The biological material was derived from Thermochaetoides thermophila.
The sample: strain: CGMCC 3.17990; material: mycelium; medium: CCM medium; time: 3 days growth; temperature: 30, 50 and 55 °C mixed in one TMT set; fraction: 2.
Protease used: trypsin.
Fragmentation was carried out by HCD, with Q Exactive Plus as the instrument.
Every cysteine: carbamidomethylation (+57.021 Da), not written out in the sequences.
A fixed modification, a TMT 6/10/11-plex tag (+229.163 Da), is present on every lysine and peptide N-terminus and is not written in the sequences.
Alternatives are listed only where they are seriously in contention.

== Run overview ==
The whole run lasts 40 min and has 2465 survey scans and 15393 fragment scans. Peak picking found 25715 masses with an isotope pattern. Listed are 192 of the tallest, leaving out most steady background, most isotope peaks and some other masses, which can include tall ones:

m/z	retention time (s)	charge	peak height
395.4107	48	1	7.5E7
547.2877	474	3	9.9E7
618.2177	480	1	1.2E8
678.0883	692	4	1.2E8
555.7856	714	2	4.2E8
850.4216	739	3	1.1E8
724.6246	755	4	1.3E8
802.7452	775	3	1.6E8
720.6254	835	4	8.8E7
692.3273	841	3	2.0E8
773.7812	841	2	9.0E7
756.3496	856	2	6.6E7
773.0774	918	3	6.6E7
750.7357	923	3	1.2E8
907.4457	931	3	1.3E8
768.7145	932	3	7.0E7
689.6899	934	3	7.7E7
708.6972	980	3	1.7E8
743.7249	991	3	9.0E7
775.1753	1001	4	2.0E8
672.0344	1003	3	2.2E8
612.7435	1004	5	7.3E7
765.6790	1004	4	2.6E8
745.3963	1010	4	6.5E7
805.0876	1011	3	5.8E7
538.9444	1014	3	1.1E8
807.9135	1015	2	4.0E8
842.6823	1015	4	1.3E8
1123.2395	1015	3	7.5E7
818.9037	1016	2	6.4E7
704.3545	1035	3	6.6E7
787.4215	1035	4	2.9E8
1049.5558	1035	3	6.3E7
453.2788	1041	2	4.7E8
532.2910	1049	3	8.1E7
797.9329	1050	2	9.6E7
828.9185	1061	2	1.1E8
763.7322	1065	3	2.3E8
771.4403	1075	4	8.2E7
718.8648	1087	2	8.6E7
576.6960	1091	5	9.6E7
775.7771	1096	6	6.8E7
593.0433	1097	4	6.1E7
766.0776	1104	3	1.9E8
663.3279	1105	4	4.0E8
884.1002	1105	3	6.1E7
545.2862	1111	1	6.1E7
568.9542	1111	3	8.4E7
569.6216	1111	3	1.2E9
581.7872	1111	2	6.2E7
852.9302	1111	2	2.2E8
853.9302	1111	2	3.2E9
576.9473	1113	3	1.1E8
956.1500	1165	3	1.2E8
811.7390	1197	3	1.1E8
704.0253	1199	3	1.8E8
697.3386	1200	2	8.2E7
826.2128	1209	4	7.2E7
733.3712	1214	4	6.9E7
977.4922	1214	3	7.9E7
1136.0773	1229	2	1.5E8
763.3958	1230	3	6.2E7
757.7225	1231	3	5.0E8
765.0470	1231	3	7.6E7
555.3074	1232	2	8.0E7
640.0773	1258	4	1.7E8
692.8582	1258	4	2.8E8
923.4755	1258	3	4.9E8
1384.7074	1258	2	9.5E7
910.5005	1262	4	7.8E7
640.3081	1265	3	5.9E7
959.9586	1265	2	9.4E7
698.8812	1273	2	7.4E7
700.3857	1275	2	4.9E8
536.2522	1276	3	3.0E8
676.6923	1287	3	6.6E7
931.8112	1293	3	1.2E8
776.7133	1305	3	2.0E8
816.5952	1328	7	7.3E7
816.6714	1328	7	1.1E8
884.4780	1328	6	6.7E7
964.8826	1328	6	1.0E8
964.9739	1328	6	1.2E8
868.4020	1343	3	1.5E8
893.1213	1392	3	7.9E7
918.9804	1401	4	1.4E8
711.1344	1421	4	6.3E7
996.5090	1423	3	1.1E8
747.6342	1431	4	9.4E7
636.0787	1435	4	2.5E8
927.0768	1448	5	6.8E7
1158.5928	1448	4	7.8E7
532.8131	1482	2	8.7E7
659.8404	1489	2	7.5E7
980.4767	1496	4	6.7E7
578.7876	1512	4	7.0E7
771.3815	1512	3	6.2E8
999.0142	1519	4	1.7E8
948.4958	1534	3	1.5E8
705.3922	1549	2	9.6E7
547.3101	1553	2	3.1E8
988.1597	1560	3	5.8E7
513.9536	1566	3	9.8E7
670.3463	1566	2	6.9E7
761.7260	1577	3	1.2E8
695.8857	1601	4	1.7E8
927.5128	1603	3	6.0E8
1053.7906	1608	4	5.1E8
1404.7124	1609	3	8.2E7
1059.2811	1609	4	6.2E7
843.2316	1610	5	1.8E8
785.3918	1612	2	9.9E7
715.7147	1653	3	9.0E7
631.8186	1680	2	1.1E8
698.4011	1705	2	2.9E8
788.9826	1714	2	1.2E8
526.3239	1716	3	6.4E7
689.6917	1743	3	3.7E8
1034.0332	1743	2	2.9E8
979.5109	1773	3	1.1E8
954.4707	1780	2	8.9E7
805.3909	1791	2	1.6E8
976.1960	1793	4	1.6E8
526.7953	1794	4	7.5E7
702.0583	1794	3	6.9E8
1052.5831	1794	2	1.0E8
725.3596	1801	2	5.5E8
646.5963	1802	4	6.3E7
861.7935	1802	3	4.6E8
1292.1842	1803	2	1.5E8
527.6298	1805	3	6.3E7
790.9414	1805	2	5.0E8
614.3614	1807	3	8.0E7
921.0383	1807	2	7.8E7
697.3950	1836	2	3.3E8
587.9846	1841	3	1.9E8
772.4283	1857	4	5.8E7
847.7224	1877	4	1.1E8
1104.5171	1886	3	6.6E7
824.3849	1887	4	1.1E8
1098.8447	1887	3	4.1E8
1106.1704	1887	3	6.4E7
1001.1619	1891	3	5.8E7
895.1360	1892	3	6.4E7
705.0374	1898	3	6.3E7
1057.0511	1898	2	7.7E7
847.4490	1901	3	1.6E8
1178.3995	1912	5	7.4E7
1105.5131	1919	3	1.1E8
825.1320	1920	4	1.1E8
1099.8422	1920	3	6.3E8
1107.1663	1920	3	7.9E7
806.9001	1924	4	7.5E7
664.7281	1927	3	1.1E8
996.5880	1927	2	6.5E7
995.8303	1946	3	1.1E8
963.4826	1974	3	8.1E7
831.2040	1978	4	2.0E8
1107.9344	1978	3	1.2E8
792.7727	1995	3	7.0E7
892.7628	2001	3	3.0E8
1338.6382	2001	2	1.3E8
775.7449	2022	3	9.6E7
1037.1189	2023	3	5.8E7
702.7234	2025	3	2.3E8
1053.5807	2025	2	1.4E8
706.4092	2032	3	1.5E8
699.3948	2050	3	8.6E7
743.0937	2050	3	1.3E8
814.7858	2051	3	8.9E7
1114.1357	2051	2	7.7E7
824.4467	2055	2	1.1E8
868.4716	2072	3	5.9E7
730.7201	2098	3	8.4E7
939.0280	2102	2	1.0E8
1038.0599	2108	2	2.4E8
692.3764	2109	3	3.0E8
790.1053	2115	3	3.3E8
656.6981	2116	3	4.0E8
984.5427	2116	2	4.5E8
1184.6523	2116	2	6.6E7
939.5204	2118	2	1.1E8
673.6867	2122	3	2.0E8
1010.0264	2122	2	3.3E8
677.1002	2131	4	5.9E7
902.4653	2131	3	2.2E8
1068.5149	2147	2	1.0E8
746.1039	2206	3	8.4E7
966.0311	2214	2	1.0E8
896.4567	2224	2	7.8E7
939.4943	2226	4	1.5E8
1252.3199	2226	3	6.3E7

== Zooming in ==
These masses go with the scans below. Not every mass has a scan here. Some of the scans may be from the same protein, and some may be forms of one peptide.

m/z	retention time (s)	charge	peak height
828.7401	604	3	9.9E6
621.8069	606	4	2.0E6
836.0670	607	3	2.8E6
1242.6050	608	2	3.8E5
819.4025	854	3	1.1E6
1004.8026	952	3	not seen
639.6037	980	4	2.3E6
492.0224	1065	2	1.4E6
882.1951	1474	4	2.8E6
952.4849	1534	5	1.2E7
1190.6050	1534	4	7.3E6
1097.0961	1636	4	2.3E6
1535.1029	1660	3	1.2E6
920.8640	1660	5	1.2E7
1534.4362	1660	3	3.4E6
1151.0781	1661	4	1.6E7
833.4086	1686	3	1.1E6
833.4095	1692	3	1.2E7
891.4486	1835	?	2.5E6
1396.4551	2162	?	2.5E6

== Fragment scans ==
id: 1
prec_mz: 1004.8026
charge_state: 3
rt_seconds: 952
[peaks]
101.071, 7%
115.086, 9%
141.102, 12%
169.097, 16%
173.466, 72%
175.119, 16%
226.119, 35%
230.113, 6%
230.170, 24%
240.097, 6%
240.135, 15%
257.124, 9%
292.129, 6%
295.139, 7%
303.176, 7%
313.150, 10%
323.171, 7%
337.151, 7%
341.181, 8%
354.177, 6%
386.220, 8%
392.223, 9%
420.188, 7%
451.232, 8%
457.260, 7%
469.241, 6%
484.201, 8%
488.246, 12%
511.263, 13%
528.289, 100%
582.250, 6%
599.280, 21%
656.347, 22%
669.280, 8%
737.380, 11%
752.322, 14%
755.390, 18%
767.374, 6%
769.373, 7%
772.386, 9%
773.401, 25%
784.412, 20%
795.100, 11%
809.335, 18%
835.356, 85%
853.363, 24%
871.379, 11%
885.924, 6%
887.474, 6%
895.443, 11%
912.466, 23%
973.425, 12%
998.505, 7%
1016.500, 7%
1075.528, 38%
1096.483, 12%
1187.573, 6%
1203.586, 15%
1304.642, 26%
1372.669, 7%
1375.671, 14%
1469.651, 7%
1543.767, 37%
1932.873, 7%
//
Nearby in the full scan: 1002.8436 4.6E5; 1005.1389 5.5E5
Best match: SS[Phospho]ANTTPQSTGQPAATQYQQQPQQR (60%); or S[Phospho]SANTTPQSTGQPAATQYQQQPQQR (40%)
Interpreted peaks for the first candidate:
101.071	imm(Q)
141.102	int. PA-CO
169.097	int. PA
175.119	y1
226.119	int. PQ
230.113	int. TQ
230.170	intact tag
240.135	int. PAA
257.124	int. QQ
292.129	int. QY
295.139	int. PQS-H2O
303.176	y2
313.150	int. PQS
341.181	int. PAAT
354.177	int. QQP
386.220	b2-H3PO4
420.188	int. QYQ
457.260	b3-H3PO4
469.241	int. PAATQ
484.201	b2
511.263	y4-NH3
528.289	y4
599.280	int. PQSTGQ
656.347	y5
669.280	b4
752.322	b5-H2O
767.374	y6-NH3
772.386	y13++
773.401	b6-H3PO4
784.412	y6
853.363	b6-H2O
871.379	b6
895.443	y7-NH3
912.466	y7
998.505	b8-H3PO4
1075.528	y8
1096.483	b8
1203.586	y9
1304.642	y10
1375.671	y11
1469.651	b12
1543.767	y13

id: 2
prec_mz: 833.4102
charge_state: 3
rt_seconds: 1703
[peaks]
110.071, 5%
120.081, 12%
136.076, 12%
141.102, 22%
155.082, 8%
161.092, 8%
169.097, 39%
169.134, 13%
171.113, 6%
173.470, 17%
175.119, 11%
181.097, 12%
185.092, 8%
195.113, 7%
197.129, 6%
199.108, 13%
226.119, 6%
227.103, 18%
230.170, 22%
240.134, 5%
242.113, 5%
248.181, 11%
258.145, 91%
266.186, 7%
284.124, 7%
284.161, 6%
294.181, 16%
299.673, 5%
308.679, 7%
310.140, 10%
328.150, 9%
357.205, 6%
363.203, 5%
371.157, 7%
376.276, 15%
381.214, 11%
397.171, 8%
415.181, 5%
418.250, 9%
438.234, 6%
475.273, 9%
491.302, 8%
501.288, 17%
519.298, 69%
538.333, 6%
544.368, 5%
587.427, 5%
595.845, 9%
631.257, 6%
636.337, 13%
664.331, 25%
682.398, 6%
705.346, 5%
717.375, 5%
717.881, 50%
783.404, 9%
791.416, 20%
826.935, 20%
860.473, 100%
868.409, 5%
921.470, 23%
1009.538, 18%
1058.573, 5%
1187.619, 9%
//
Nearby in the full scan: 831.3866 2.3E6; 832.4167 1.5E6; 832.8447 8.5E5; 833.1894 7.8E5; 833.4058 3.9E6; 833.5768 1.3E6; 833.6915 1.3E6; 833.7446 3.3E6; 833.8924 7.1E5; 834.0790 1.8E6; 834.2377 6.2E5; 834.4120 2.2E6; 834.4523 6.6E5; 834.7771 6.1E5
Best match: STTPPFPTESTDSPPVSGPEPAA (90%)
Interpreted peaks:
120.081	imm(F)
161.092	y2
230.170	intact tag
240.134	y3-H2O
242.113	int. SGP
258.145	y3
284.124	int. GPE
284.161	int. PVS
294.181	int. PPV
310.140	int. PTE-H2O
328.150	int. PTE
371.157	int. SGPE
381.214	int. SPPV
397.171	int. DSPP
415.181	int. PTES
418.250	b2
438.234	int. PPVSG
491.302	a3
501.288	b3-H2O
519.298	b3
631.257	int. PTESTD
860.473	b6
921.470	y10
1058.573	b8
1187.619	b9

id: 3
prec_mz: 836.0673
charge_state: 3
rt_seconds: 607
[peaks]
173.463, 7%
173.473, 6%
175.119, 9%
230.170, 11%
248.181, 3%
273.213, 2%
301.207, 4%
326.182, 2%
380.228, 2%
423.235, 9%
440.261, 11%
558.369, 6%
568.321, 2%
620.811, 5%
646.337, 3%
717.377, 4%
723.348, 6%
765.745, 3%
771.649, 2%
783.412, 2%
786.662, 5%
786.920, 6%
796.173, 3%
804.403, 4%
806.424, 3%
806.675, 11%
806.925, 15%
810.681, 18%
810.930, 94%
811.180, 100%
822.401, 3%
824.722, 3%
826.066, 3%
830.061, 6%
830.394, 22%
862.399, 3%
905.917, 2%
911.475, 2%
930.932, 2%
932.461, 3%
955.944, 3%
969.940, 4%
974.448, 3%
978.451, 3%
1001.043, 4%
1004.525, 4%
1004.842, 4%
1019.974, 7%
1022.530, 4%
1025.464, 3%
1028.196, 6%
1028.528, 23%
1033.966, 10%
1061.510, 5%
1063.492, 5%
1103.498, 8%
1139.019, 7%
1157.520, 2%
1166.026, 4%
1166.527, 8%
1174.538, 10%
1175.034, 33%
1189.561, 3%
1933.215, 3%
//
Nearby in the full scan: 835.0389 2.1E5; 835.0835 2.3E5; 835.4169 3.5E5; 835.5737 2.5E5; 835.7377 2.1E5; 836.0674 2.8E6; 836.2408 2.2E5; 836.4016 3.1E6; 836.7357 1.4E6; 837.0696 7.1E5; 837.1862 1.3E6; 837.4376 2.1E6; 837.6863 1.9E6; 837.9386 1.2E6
Best match: none found

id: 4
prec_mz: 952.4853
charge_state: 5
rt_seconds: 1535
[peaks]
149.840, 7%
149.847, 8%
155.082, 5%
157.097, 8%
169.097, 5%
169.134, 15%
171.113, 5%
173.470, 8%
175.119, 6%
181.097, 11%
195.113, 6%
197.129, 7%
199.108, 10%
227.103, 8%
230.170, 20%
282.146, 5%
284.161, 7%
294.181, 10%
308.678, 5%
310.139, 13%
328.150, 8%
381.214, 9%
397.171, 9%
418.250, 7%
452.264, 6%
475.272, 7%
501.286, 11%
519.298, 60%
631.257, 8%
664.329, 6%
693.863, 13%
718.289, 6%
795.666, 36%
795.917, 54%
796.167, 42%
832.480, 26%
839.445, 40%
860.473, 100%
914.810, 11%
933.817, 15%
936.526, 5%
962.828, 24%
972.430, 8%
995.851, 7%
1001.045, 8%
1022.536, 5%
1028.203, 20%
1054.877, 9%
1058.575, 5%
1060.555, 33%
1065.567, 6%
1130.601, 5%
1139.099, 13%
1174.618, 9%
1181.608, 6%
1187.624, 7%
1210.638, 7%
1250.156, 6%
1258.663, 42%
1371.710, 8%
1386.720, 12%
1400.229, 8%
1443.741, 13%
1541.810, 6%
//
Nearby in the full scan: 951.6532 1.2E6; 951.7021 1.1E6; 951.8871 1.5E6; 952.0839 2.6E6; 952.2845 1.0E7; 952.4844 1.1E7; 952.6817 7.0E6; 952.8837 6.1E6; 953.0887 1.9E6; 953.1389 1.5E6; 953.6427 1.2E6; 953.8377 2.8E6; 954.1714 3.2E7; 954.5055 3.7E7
Best match: STTPPFPTESTDSPPVSGPEPAAFEEQKPQEEGNEAKR as its M+2 isotope (99%)
Interpreted peaks:
155.082	int. GP
169.097	int. PA
169.134	int. PV-CO
171.113	int. TP-CO
175.119	y1
181.097	int. TP-H2O
195.113	int. PP
197.129	int. PV
199.108	int. TP
227.103	int. PE
230.170	intact tag
282.146	int. SPP
284.161	int. PVS
294.181	int. PPV
310.139	int. PTE-H2O
328.150	int. PTE
381.214	int. SPPV
397.171	int. DSPP
418.250	b2
452.264	y6++
501.286	b3-H2O
519.298	b3
631.257	int. PTESTD
693.863	y10++
832.480	a6
839.445	y18+++
860.473	b6
914.810	y20+++
933.817	y21+++
936.526	y12++
962.828	y22+++
995.851	y23+++
1001.045	y13++
1028.203	y24+++
1058.575	b8
1060.555	y25+++
1065.567	y14++
1139.099	y15++
1174.618	y16++
1187.624	b9
1250.156	y18-NH3++
1258.663	y18++
1371.710	y20++
1386.720	y10
1400.229	y21++
1443.741	y22++
1541.810	y24++

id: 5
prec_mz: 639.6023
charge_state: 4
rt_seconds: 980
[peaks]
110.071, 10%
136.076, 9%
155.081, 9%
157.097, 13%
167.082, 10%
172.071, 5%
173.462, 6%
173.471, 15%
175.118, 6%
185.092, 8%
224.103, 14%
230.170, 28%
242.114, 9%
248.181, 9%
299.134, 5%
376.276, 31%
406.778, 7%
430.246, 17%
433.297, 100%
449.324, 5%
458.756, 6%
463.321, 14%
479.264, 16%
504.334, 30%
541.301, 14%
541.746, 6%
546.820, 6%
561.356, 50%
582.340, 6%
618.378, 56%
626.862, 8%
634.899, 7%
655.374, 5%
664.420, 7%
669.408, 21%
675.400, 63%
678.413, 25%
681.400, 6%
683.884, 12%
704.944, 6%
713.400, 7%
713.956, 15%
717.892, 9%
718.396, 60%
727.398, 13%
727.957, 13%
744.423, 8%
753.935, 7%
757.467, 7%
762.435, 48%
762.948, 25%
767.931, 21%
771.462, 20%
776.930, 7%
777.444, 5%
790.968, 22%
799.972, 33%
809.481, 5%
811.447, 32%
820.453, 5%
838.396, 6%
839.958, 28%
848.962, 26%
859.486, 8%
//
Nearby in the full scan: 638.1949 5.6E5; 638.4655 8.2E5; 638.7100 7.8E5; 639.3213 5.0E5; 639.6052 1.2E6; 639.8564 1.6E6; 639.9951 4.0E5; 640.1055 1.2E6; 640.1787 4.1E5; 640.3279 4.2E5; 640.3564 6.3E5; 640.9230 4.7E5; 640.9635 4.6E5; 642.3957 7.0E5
Best match: RKS[Phospho]ISAAGGSVSGPSGGGAGK (90%)
Interpreted peaks:
155.081	int. GP
157.097	int. PS-CO
167.082	int. PS-H2O
172.071	int. GGG
185.092	int. PS
224.103	int. SGP-H2O
230.170	intact tag
242.114	int. SGP
299.134	int. GPSG
376.276	y1
406.778	b3-H3PO4++
430.246	y8++
433.297	y2
458.756	y9++
463.321	b4-H3PO4++
504.334	y3
546.820	b5-H2O++
561.356	y4
582.340	b6-H2O++
618.378	y5
626.862	b7++
634.899	b9-H3PO4++
655.374	b8++
675.400	y6
678.413	b10-H3PO4++
683.884	b9++
718.396	b10-H2O++
727.398	b10++
744.423	y7-H2O
762.435	y7
767.931	b11-H2O++
771.462	b12-H3PO4++
776.930	b11++
799.972	b13-H3PO4++
811.447	b12-H2O++
820.453	b12++
839.958	b13-H2O++
848.962	b13++
859.486	y8

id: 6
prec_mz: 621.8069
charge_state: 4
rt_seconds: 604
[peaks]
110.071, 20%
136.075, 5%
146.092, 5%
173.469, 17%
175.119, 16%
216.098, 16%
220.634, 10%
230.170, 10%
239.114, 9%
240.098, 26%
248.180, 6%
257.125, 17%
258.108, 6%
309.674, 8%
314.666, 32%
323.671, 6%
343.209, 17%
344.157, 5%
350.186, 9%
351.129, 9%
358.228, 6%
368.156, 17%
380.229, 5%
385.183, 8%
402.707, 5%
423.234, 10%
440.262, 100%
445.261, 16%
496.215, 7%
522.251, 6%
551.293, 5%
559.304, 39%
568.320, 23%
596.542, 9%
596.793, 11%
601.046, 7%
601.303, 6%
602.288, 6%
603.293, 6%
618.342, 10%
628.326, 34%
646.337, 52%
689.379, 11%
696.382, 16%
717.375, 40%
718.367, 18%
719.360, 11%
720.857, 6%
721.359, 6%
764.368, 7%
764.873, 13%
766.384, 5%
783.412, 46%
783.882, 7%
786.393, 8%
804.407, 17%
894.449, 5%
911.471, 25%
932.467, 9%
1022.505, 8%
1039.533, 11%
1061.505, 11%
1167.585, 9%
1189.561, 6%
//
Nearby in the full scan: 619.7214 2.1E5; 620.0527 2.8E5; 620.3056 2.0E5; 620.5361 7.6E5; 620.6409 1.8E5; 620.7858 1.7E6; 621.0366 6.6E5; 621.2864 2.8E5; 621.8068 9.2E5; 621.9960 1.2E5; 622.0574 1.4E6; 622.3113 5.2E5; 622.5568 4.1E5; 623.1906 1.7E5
Best match: AGSNSASQEQQQQQSQQPPAR (99%)
Interpreted peaks:
175.119	y1
216.098	int. SQ
220.634	y4++
230.170	intact tag
240.098	int. QE-H2O
257.125	int. QQ
258.108	int. QE
343.209	y3
344.157	int. QQS
358.228	b2
385.183	int. QQQ
423.234	y4-NH3
440.262	y4
445.261	b3
551.293	y5-NH3
559.304	b4
568.320	y5
618.342	a5
628.326	b5-H2O
646.337	b5
689.379	a6
696.382	y6
717.375	b6
766.384	y7-NH3
783.412	y7
786.393	b7-H2O
804.407	b7
894.449	y8-NH3
911.471	y8
932.467	b8
1022.505	y9-NH3
1039.533	y9
1061.505	b9
1167.585	y10
1189.561	b10

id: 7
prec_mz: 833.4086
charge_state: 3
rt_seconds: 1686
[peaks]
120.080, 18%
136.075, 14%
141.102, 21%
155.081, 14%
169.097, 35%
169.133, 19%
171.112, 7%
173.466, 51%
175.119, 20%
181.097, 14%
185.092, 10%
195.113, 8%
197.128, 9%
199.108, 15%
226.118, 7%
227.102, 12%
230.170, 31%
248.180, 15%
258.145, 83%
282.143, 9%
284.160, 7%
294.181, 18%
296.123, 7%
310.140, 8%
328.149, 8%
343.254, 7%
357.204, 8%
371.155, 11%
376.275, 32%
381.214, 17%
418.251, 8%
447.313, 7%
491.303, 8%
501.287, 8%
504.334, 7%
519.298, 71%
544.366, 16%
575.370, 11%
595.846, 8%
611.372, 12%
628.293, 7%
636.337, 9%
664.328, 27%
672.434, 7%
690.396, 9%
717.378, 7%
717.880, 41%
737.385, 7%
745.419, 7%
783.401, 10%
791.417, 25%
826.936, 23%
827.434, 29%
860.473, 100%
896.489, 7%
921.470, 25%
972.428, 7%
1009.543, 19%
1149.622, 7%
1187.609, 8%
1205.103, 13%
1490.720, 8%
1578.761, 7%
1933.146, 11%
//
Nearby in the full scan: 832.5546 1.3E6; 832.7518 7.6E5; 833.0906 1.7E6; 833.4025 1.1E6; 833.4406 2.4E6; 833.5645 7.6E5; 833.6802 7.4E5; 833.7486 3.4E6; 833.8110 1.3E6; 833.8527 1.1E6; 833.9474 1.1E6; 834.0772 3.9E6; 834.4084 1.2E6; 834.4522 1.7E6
Same precursor as scan 2 and at about the same time. Shared peaks include that scan's b2, b3, b6, b9, y3 and y10.
Best match: STTPPFPTESTDSPPVSGPEPAA (90%)
Interpreted peaks:
120.080	imm(F)
230.170	intact tag
258.145	y3
282.143	int. SPP
284.160	int. PVS
294.181	int. PPV
310.140	int. PTE-H2O
328.149	int. PTE
371.155	int. SGPE
381.214	int. SPPV
418.251	b2
491.303	a3
501.287	b3-H2O
519.298	b3
628.293	y7
860.473	b6
921.470	y10
1187.609	b9
1490.720	b12

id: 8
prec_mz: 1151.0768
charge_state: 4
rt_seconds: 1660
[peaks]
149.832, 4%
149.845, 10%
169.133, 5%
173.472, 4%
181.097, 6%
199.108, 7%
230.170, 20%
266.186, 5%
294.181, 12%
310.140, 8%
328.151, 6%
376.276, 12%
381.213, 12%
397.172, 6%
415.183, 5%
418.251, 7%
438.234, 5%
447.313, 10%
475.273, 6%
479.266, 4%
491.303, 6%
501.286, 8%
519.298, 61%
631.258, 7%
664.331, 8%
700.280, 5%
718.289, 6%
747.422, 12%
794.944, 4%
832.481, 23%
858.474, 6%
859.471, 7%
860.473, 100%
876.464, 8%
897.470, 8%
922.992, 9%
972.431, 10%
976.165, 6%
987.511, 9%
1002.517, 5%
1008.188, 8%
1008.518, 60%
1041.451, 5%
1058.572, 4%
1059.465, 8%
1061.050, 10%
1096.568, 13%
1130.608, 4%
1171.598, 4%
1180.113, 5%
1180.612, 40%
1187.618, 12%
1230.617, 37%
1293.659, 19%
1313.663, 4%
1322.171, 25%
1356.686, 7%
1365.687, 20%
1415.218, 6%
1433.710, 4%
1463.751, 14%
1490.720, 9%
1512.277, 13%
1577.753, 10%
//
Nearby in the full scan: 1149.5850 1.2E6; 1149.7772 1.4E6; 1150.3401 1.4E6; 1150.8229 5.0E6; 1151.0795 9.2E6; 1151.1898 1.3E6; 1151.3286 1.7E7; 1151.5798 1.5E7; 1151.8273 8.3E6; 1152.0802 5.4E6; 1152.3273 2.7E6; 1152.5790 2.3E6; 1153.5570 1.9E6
Best match: STTPPFPTESTDSPPVSGPEPAAFEEQKPQEEGNEAK as its M+1 isotope (99%)
Interpreted peaks:
181.097	int. TP-H2O
199.108	int. TP
230.170	intact tag
294.181	int. PPV
310.140	int. PTE-H2O
328.151	int. PTE
376.276	y1
381.213	int. SPPV
397.172	int. DSPP
415.183	int. PTES
418.251	b2
438.234	int. PPVSG
447.313	y2
491.303	a3
501.286	b3-H2O
519.298	b3
631.258	int. PTESTD
747.422	y5
832.481	a6
858.474	y11++
860.473	b6
876.464	y6
922.992	y12++
976.165	y23+++
987.511	y13++
1008.518	y24+++
1058.572	b8
1061.050	y14++
1096.568	y15++
1171.598	y17-H2O++
1180.612	y17++
1187.618	b9
1230.617	y9
1293.659	y19++
1313.663	y20-NH3++
1322.171	y20++
1356.686	y21-H2O++
1365.687	y21++
1415.218	y22++
1463.751	y23++
1490.720	b12
1512.277	y24++
1577.753	b13

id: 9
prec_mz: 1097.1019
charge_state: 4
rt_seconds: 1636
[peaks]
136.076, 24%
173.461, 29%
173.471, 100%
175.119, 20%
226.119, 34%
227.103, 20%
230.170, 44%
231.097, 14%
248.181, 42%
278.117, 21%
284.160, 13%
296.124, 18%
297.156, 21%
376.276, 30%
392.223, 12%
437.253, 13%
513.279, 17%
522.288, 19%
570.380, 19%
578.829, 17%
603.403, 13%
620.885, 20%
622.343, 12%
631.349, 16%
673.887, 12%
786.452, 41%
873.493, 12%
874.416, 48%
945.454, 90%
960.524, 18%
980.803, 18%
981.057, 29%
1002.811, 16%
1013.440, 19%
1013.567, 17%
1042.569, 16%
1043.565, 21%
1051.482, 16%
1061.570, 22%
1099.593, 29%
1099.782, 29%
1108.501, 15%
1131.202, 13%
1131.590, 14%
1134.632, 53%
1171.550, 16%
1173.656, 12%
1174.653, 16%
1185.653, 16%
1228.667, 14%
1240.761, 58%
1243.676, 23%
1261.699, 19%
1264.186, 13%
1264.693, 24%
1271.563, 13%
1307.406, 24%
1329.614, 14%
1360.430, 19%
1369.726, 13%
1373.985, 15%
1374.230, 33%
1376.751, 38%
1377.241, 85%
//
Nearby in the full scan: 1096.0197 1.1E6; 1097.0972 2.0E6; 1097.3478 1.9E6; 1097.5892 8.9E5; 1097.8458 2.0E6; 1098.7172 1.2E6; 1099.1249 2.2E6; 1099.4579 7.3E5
Best match: LVQTN[Deamidated]SSTISISATPQASTPTSSQQQATVPKPLSQSVR (85%)
Interpreted peaks:
175.119	y1
230.170	intact tag
297.156	int. PQA
570.380	b3
620.885	y9++
786.452	b5
873.493	b6
960.524	b7
1043.565	b8-H2O
1061.570	b8
1134.632	y19++
1174.653	b9
1228.667	y21++
1240.761	y9
1243.676	b10-H2O
1261.699	b10
1264.186	y22++
1264.693	y22++ isotope
1376.751	y24++
1377.241	y24++ isotope

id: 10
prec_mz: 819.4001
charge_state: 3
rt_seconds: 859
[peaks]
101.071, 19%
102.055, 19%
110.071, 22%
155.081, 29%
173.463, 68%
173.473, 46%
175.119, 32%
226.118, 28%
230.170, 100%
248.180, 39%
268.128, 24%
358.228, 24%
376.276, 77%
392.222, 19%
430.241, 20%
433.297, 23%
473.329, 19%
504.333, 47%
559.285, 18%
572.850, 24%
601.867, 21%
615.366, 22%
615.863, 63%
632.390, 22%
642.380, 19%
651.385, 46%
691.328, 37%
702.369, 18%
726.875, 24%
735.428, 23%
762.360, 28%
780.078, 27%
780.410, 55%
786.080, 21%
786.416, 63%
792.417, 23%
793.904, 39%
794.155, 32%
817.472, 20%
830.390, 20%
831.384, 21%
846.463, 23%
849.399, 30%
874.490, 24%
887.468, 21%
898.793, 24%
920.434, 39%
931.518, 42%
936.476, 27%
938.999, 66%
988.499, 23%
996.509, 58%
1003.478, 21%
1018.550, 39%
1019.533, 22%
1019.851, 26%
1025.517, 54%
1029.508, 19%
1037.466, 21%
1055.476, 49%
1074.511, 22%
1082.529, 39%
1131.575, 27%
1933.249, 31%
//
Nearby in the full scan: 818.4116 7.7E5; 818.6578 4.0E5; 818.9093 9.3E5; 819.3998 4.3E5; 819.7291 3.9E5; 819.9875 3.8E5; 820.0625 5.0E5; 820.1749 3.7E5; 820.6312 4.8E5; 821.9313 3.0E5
Best match: QMSN[Deamidated]ASATSGGSESGGGQQQK (90%)
Interpreted peaks:
101.071	imm(Q)
102.055	imm(E)
230.170	intact tag
358.228	b1
376.276	y1
504.333	y2
615.366	y3-NH3
632.390	y3
691.328	b4
762.360	b5
817.472	y5
831.384	b6-H2O
849.399	b6
874.490	y6
920.434	b7
931.518	y7
1003.478	b8-H2O
1018.550	y8

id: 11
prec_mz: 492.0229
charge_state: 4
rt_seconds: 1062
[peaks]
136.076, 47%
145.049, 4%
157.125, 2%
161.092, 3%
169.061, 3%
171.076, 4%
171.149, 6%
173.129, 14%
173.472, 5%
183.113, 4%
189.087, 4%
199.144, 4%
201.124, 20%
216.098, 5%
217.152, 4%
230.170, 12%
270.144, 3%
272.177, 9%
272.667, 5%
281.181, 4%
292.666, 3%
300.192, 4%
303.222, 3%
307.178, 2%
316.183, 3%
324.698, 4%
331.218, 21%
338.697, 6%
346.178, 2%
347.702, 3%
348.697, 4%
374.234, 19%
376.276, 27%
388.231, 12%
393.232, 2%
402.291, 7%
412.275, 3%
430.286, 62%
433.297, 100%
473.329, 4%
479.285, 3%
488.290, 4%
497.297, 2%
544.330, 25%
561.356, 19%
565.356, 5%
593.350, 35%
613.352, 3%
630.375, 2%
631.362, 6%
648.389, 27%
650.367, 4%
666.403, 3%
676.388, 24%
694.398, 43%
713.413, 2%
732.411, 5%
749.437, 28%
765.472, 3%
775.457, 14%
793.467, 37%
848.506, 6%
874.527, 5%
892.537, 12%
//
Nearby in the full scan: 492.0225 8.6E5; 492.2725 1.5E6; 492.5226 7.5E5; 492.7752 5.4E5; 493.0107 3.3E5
Best match: no peptide assigned

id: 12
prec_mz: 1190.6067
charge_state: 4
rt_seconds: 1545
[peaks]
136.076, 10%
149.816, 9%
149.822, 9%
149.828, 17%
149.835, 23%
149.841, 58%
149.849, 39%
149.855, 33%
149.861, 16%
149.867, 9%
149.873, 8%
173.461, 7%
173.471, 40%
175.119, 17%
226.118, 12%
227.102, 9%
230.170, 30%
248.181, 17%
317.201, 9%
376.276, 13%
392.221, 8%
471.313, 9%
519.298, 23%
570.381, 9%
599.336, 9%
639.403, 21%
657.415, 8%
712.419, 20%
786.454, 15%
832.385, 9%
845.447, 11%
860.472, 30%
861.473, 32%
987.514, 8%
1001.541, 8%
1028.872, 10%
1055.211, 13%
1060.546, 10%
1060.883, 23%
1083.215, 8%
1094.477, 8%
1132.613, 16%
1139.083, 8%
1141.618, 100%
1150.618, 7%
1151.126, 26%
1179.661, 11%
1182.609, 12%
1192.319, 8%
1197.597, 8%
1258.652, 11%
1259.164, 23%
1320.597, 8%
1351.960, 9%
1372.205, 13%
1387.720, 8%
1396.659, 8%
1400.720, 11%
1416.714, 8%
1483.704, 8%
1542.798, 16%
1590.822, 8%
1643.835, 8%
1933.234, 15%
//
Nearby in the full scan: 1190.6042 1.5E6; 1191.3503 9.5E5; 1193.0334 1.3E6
Best match: STTPPFPTESTDSPPVSGPEPAAFEEQKPQEEGN[Deamidated]EAKR as its M+2 isotope (50%); or STTPPFPTESTDSPPVSGPEPAAFEEQKPQ[Deamidated]EEGNEAKR as its M+2 isotope (20%); or STTPPFPTESTDSPPVSGPEPAAFEEQKPQEEGNEAKR as its M+3 isotope (15%); or STTPPFPTESTDSPPVSGPEPAAFEEQ[Deamidated]KPQEEGNEAKR as its M+2 isotope (5%)
Interpreted peaks for the first candidate:
175.119	y1
230.170	intact tag
317.201	b1
519.298	b3
860.472	b6
861.473	b6 isotope
1001.541	y13++
1060.883	y25+++
1259.164	y18++
1372.205	y20++
1387.720	y10
1400.720	y21++
1590.822	y25++

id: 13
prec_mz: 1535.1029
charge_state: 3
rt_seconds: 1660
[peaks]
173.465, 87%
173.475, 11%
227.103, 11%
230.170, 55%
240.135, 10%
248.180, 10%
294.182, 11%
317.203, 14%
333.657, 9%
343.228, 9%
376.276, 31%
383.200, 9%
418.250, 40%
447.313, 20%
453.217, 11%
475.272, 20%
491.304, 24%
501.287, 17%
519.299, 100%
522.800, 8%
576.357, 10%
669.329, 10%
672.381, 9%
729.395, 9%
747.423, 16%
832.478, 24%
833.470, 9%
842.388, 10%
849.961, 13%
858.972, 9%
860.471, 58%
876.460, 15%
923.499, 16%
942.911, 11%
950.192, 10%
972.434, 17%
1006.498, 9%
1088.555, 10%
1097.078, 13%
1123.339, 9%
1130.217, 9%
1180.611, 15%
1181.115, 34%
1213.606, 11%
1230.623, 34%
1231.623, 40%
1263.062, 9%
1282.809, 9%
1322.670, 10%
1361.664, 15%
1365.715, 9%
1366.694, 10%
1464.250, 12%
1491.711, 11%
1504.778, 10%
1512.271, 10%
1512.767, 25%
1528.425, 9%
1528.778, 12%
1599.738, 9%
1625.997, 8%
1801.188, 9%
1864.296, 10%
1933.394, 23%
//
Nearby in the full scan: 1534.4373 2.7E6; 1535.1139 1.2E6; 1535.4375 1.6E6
Best match: STTPPFPTESTDSPPVSGPEPAAFEEQKPQEEGNEAK as its M+3 isotope (80%); or STTPPFPTESTDSPPVSGPEPAAFEEQ[Deamidated]KPQEEGNEAK as its M+2 isotope (10%)
Interpreted peaks for the first candidate:
230.170	intact tag
240.135	int. PAA
294.182	int. PPV
317.203	b1
376.276	y1
418.250	b2
447.313	y2
491.304	a3
501.287	b3-H2O
519.299	b3
576.357	y3
669.329	int. PPFPTE
747.423	y5
832.478	a6
849.961	y11-NH3++
860.471	b6
876.460	y6
1180.611	y17++
1181.115	y17++ isotope
1230.623	y9
1231.623	y9 isotope
1512.271	y24++
1512.767	y24++ isotope
1528.425	p-NH3+++

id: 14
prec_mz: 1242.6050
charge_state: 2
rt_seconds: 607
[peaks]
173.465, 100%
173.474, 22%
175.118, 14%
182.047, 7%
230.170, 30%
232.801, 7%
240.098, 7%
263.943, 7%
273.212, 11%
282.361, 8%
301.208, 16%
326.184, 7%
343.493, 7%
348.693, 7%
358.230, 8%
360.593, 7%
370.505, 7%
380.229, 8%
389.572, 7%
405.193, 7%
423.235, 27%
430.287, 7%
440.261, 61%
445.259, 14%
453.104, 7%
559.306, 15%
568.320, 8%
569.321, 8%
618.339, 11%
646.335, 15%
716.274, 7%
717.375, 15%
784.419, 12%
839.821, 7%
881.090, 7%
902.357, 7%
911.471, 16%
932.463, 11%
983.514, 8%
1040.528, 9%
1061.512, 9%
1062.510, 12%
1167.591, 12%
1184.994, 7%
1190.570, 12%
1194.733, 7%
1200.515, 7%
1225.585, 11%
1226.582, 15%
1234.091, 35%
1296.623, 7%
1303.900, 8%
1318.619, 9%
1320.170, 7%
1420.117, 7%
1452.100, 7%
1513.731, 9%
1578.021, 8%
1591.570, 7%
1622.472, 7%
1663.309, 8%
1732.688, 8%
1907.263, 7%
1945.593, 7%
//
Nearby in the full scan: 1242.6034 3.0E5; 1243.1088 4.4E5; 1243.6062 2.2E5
The same neutral mass as scan 6, at another charge and at about the same time. Recurring here: that scan's b6, b8, b9, y1, y4, y5, y8 and y10.
Best match: AGSNSASQEQQQQQSQQPPAR (99%)
Interpreted peaks:
175.118	y1
230.170	intact tag
273.212	a1
301.208	b1
326.184	y3-NH3
358.230	b2
423.235	y4-NH3
440.261	y4
445.259	b3
559.306	b4
568.320	y5
618.339	a5
646.335	b5
717.375	b6
911.471	y8
932.463	b8
1061.512	b9
1167.591	y10
1234.091	p-NH3++

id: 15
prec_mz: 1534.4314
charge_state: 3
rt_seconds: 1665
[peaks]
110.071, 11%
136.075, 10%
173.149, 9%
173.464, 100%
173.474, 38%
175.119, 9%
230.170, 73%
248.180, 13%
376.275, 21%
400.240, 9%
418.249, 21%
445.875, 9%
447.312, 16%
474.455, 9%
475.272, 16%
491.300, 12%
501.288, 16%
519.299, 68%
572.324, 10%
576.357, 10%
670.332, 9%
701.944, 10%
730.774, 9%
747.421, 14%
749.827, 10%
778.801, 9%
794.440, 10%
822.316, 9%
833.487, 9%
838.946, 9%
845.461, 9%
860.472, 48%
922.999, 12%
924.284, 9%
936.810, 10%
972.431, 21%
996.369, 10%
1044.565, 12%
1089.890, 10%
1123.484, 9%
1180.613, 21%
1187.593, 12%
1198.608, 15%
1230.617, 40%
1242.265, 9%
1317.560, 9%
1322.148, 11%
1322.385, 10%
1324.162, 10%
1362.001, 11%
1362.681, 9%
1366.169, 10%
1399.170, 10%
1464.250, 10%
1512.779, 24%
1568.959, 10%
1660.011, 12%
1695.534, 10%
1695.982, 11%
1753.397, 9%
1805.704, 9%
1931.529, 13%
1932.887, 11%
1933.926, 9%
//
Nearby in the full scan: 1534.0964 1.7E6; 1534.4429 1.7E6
Best match: STTPPFPTESTDSPPVSGPEPAAFEEQKPQEEGNEAK as its M+1 isotope (85%)
Interpreted peaks:
230.170	intact tag
376.275	y1
400.240	b2-H2O
418.249	b2
447.312	y2
491.300	a3
501.288	b3-H2O
519.299	b3
576.357	y3
747.421	y5
794.440	y10++
860.472	b6
922.999	y12++
1180.613	y17++
1230.617	y9

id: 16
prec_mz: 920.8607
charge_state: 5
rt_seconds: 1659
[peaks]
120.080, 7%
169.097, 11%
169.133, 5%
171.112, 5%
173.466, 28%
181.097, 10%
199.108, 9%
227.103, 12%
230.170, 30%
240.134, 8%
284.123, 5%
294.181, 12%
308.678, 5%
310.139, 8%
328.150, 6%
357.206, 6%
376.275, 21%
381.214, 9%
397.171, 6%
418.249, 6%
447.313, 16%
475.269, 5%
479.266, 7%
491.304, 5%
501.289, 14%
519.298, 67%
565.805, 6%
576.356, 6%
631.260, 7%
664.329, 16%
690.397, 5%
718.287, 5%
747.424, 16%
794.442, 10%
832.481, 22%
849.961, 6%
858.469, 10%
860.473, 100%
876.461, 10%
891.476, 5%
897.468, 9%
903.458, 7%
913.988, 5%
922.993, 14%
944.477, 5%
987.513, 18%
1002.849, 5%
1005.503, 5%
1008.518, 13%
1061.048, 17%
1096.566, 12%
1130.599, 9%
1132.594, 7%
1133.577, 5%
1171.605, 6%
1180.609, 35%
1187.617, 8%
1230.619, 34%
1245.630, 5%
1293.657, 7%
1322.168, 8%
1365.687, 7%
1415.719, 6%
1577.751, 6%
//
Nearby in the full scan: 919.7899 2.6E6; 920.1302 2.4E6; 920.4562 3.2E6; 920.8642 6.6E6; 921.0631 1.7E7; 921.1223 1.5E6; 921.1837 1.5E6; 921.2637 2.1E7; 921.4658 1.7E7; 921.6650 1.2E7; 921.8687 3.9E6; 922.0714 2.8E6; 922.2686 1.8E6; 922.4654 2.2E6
Relative to scan 2, the neutral mass is about 2102.06 Da heavier. Shared peaks include that scan's b2, b3, b6 and b9.
Best match: STTPPFPTESTDSPPVSGPEPAAFEEQKPQEEGNEAK (99%)
Interpreted peaks:
120.080	imm(F)
169.097	int. PA
171.112	int. TP-CO
181.097	int. TP-H2O
199.108	int. TP
227.103	int. PE
230.170	intact tag
240.134	int. PAA
284.123	int. GPE
294.181	int. PPV
310.139	int. PTE-H2O
328.150	int. PTE
376.275	y1
381.214	int. SPPV
397.171	int. DSPP
418.249	b2
447.313	y2
491.304	a3
501.289	b3-H2O
519.298	b3
576.356	y3
631.260	int. PTESTD
690.397	y4
747.424	y5
794.442	y10++
832.481	a6
849.961	y11-NH3++
858.469	y11++
860.473	b6
876.461	y6
913.988	y12-H2O++
922.993	y12++
987.513	y13++
1005.503	y7
1008.518	y24+++
1061.048	y14++
1096.566	y15++
1171.605	y17-H2O++
1180.609	y17++
1187.617	b9
1230.619	y9
1293.657	y19++
1322.168	y20++
1365.687	y21++
1577.751	b13

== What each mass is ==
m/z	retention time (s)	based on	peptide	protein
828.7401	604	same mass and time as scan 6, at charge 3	AGSNSASQEQQQQQSQQPPAR	Putative GTP binding protein (G0S788)
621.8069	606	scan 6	AGSNSASQEQQQQQSQQPPAR	Putative GTP binding protein (G0S788)
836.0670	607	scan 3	unknown	-
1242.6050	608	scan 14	AGSNSASQEQQQQQSQQPPAR	Putative GTP binding protein (G0S788)
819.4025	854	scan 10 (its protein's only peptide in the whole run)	QMSN[Deamidated]ASATSGGSESGGGQQQK	Sec39 domain-containing protein (G0SG47) (rests on one peptide)
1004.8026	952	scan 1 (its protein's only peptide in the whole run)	SS[Phospho]ANTTPQSTGQPAATQYQQQPQQR (site uncertain)	Nudix hydrolase domain-containing protein (G0SFJ3) (rests on one peptide)
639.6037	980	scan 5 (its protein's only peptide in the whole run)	RKS[Phospho]ISAAGGSVSGPSGGGAGK	Cytochrome b561 domain-containing protein (G0S6A6) (rests on one peptide)
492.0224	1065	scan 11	unknown	-
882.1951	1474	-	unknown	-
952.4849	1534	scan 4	STTPPFPTESTDSPPVSGPEPAAFEEQKPQEEGNEAKR as its M+2 isotope	Mitochondrial respiratory chain complexes assembly protein rca1-like protein (G0S820)
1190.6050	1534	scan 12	STTPPFPTESTDSPPVSGPEPAAFEEQKPQEEGN[Deamidated]EAKR as its M+2 isotope (uncertain)	Mitochondrial respiratory chain complexes assembly protein rca1-like protein (G0S820)
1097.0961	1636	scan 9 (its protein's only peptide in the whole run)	LVQTN[Deamidated]SSTISISATPQASTPTSSQQQATVPKPLSQSVR	Large ribosomal subunit protein bL21m (G0S078) (rests on one peptide)
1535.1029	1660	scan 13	STTPPFPTESTDSPPVSGPEPAAFEEQKPQEEGNEAK as its M+3 isotope (uncertain)	Mitochondrial respiratory chain complexes assembly protein rca1-like protein (G0S820)
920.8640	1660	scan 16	STTPPFPTESTDSPPVSGPEPAAFEEQKPQEEGNEAK	Mitochondrial respiratory chain complexes assembly protein rca1-like protein (G0S820)
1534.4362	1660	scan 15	STTPPFPTESTDSPPVSGPEPAAFEEQKPQEEGNEAK as its M+1 isotope	Mitochondrial respiratory chain complexes assembly protein rca1-like protein (G0S820)
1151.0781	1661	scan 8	STTPPFPTESTDSPPVSGPEPAAFEEQKPQEEGNEAK as its M+1 isotope	Mitochondrial respiratory chain complexes assembly protein rca1-like protein (G0S820)
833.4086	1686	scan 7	STTPPFPTESTDSPPVSGPEPAA	Mitochondrial respiratory chain complexes assembly protein rca1-like protein (G0S820)
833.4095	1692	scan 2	STTPPFPTESTDSPPVSGPEPAA	Mitochondrial respiratory chain complexes assembly protein rca1-like protein (G0S820)
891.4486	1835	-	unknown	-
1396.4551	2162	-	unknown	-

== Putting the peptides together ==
- Scans 2, 4, 7, 8, 12, 13, 15 and 16: 3 peptides of Mitochondrial respiratory chain complexes assembly protein rca1-like protein (CTHT_0029080, G0S820, Chaetomium thermophilum). These scans cover residues 916-953 of its 953 residues.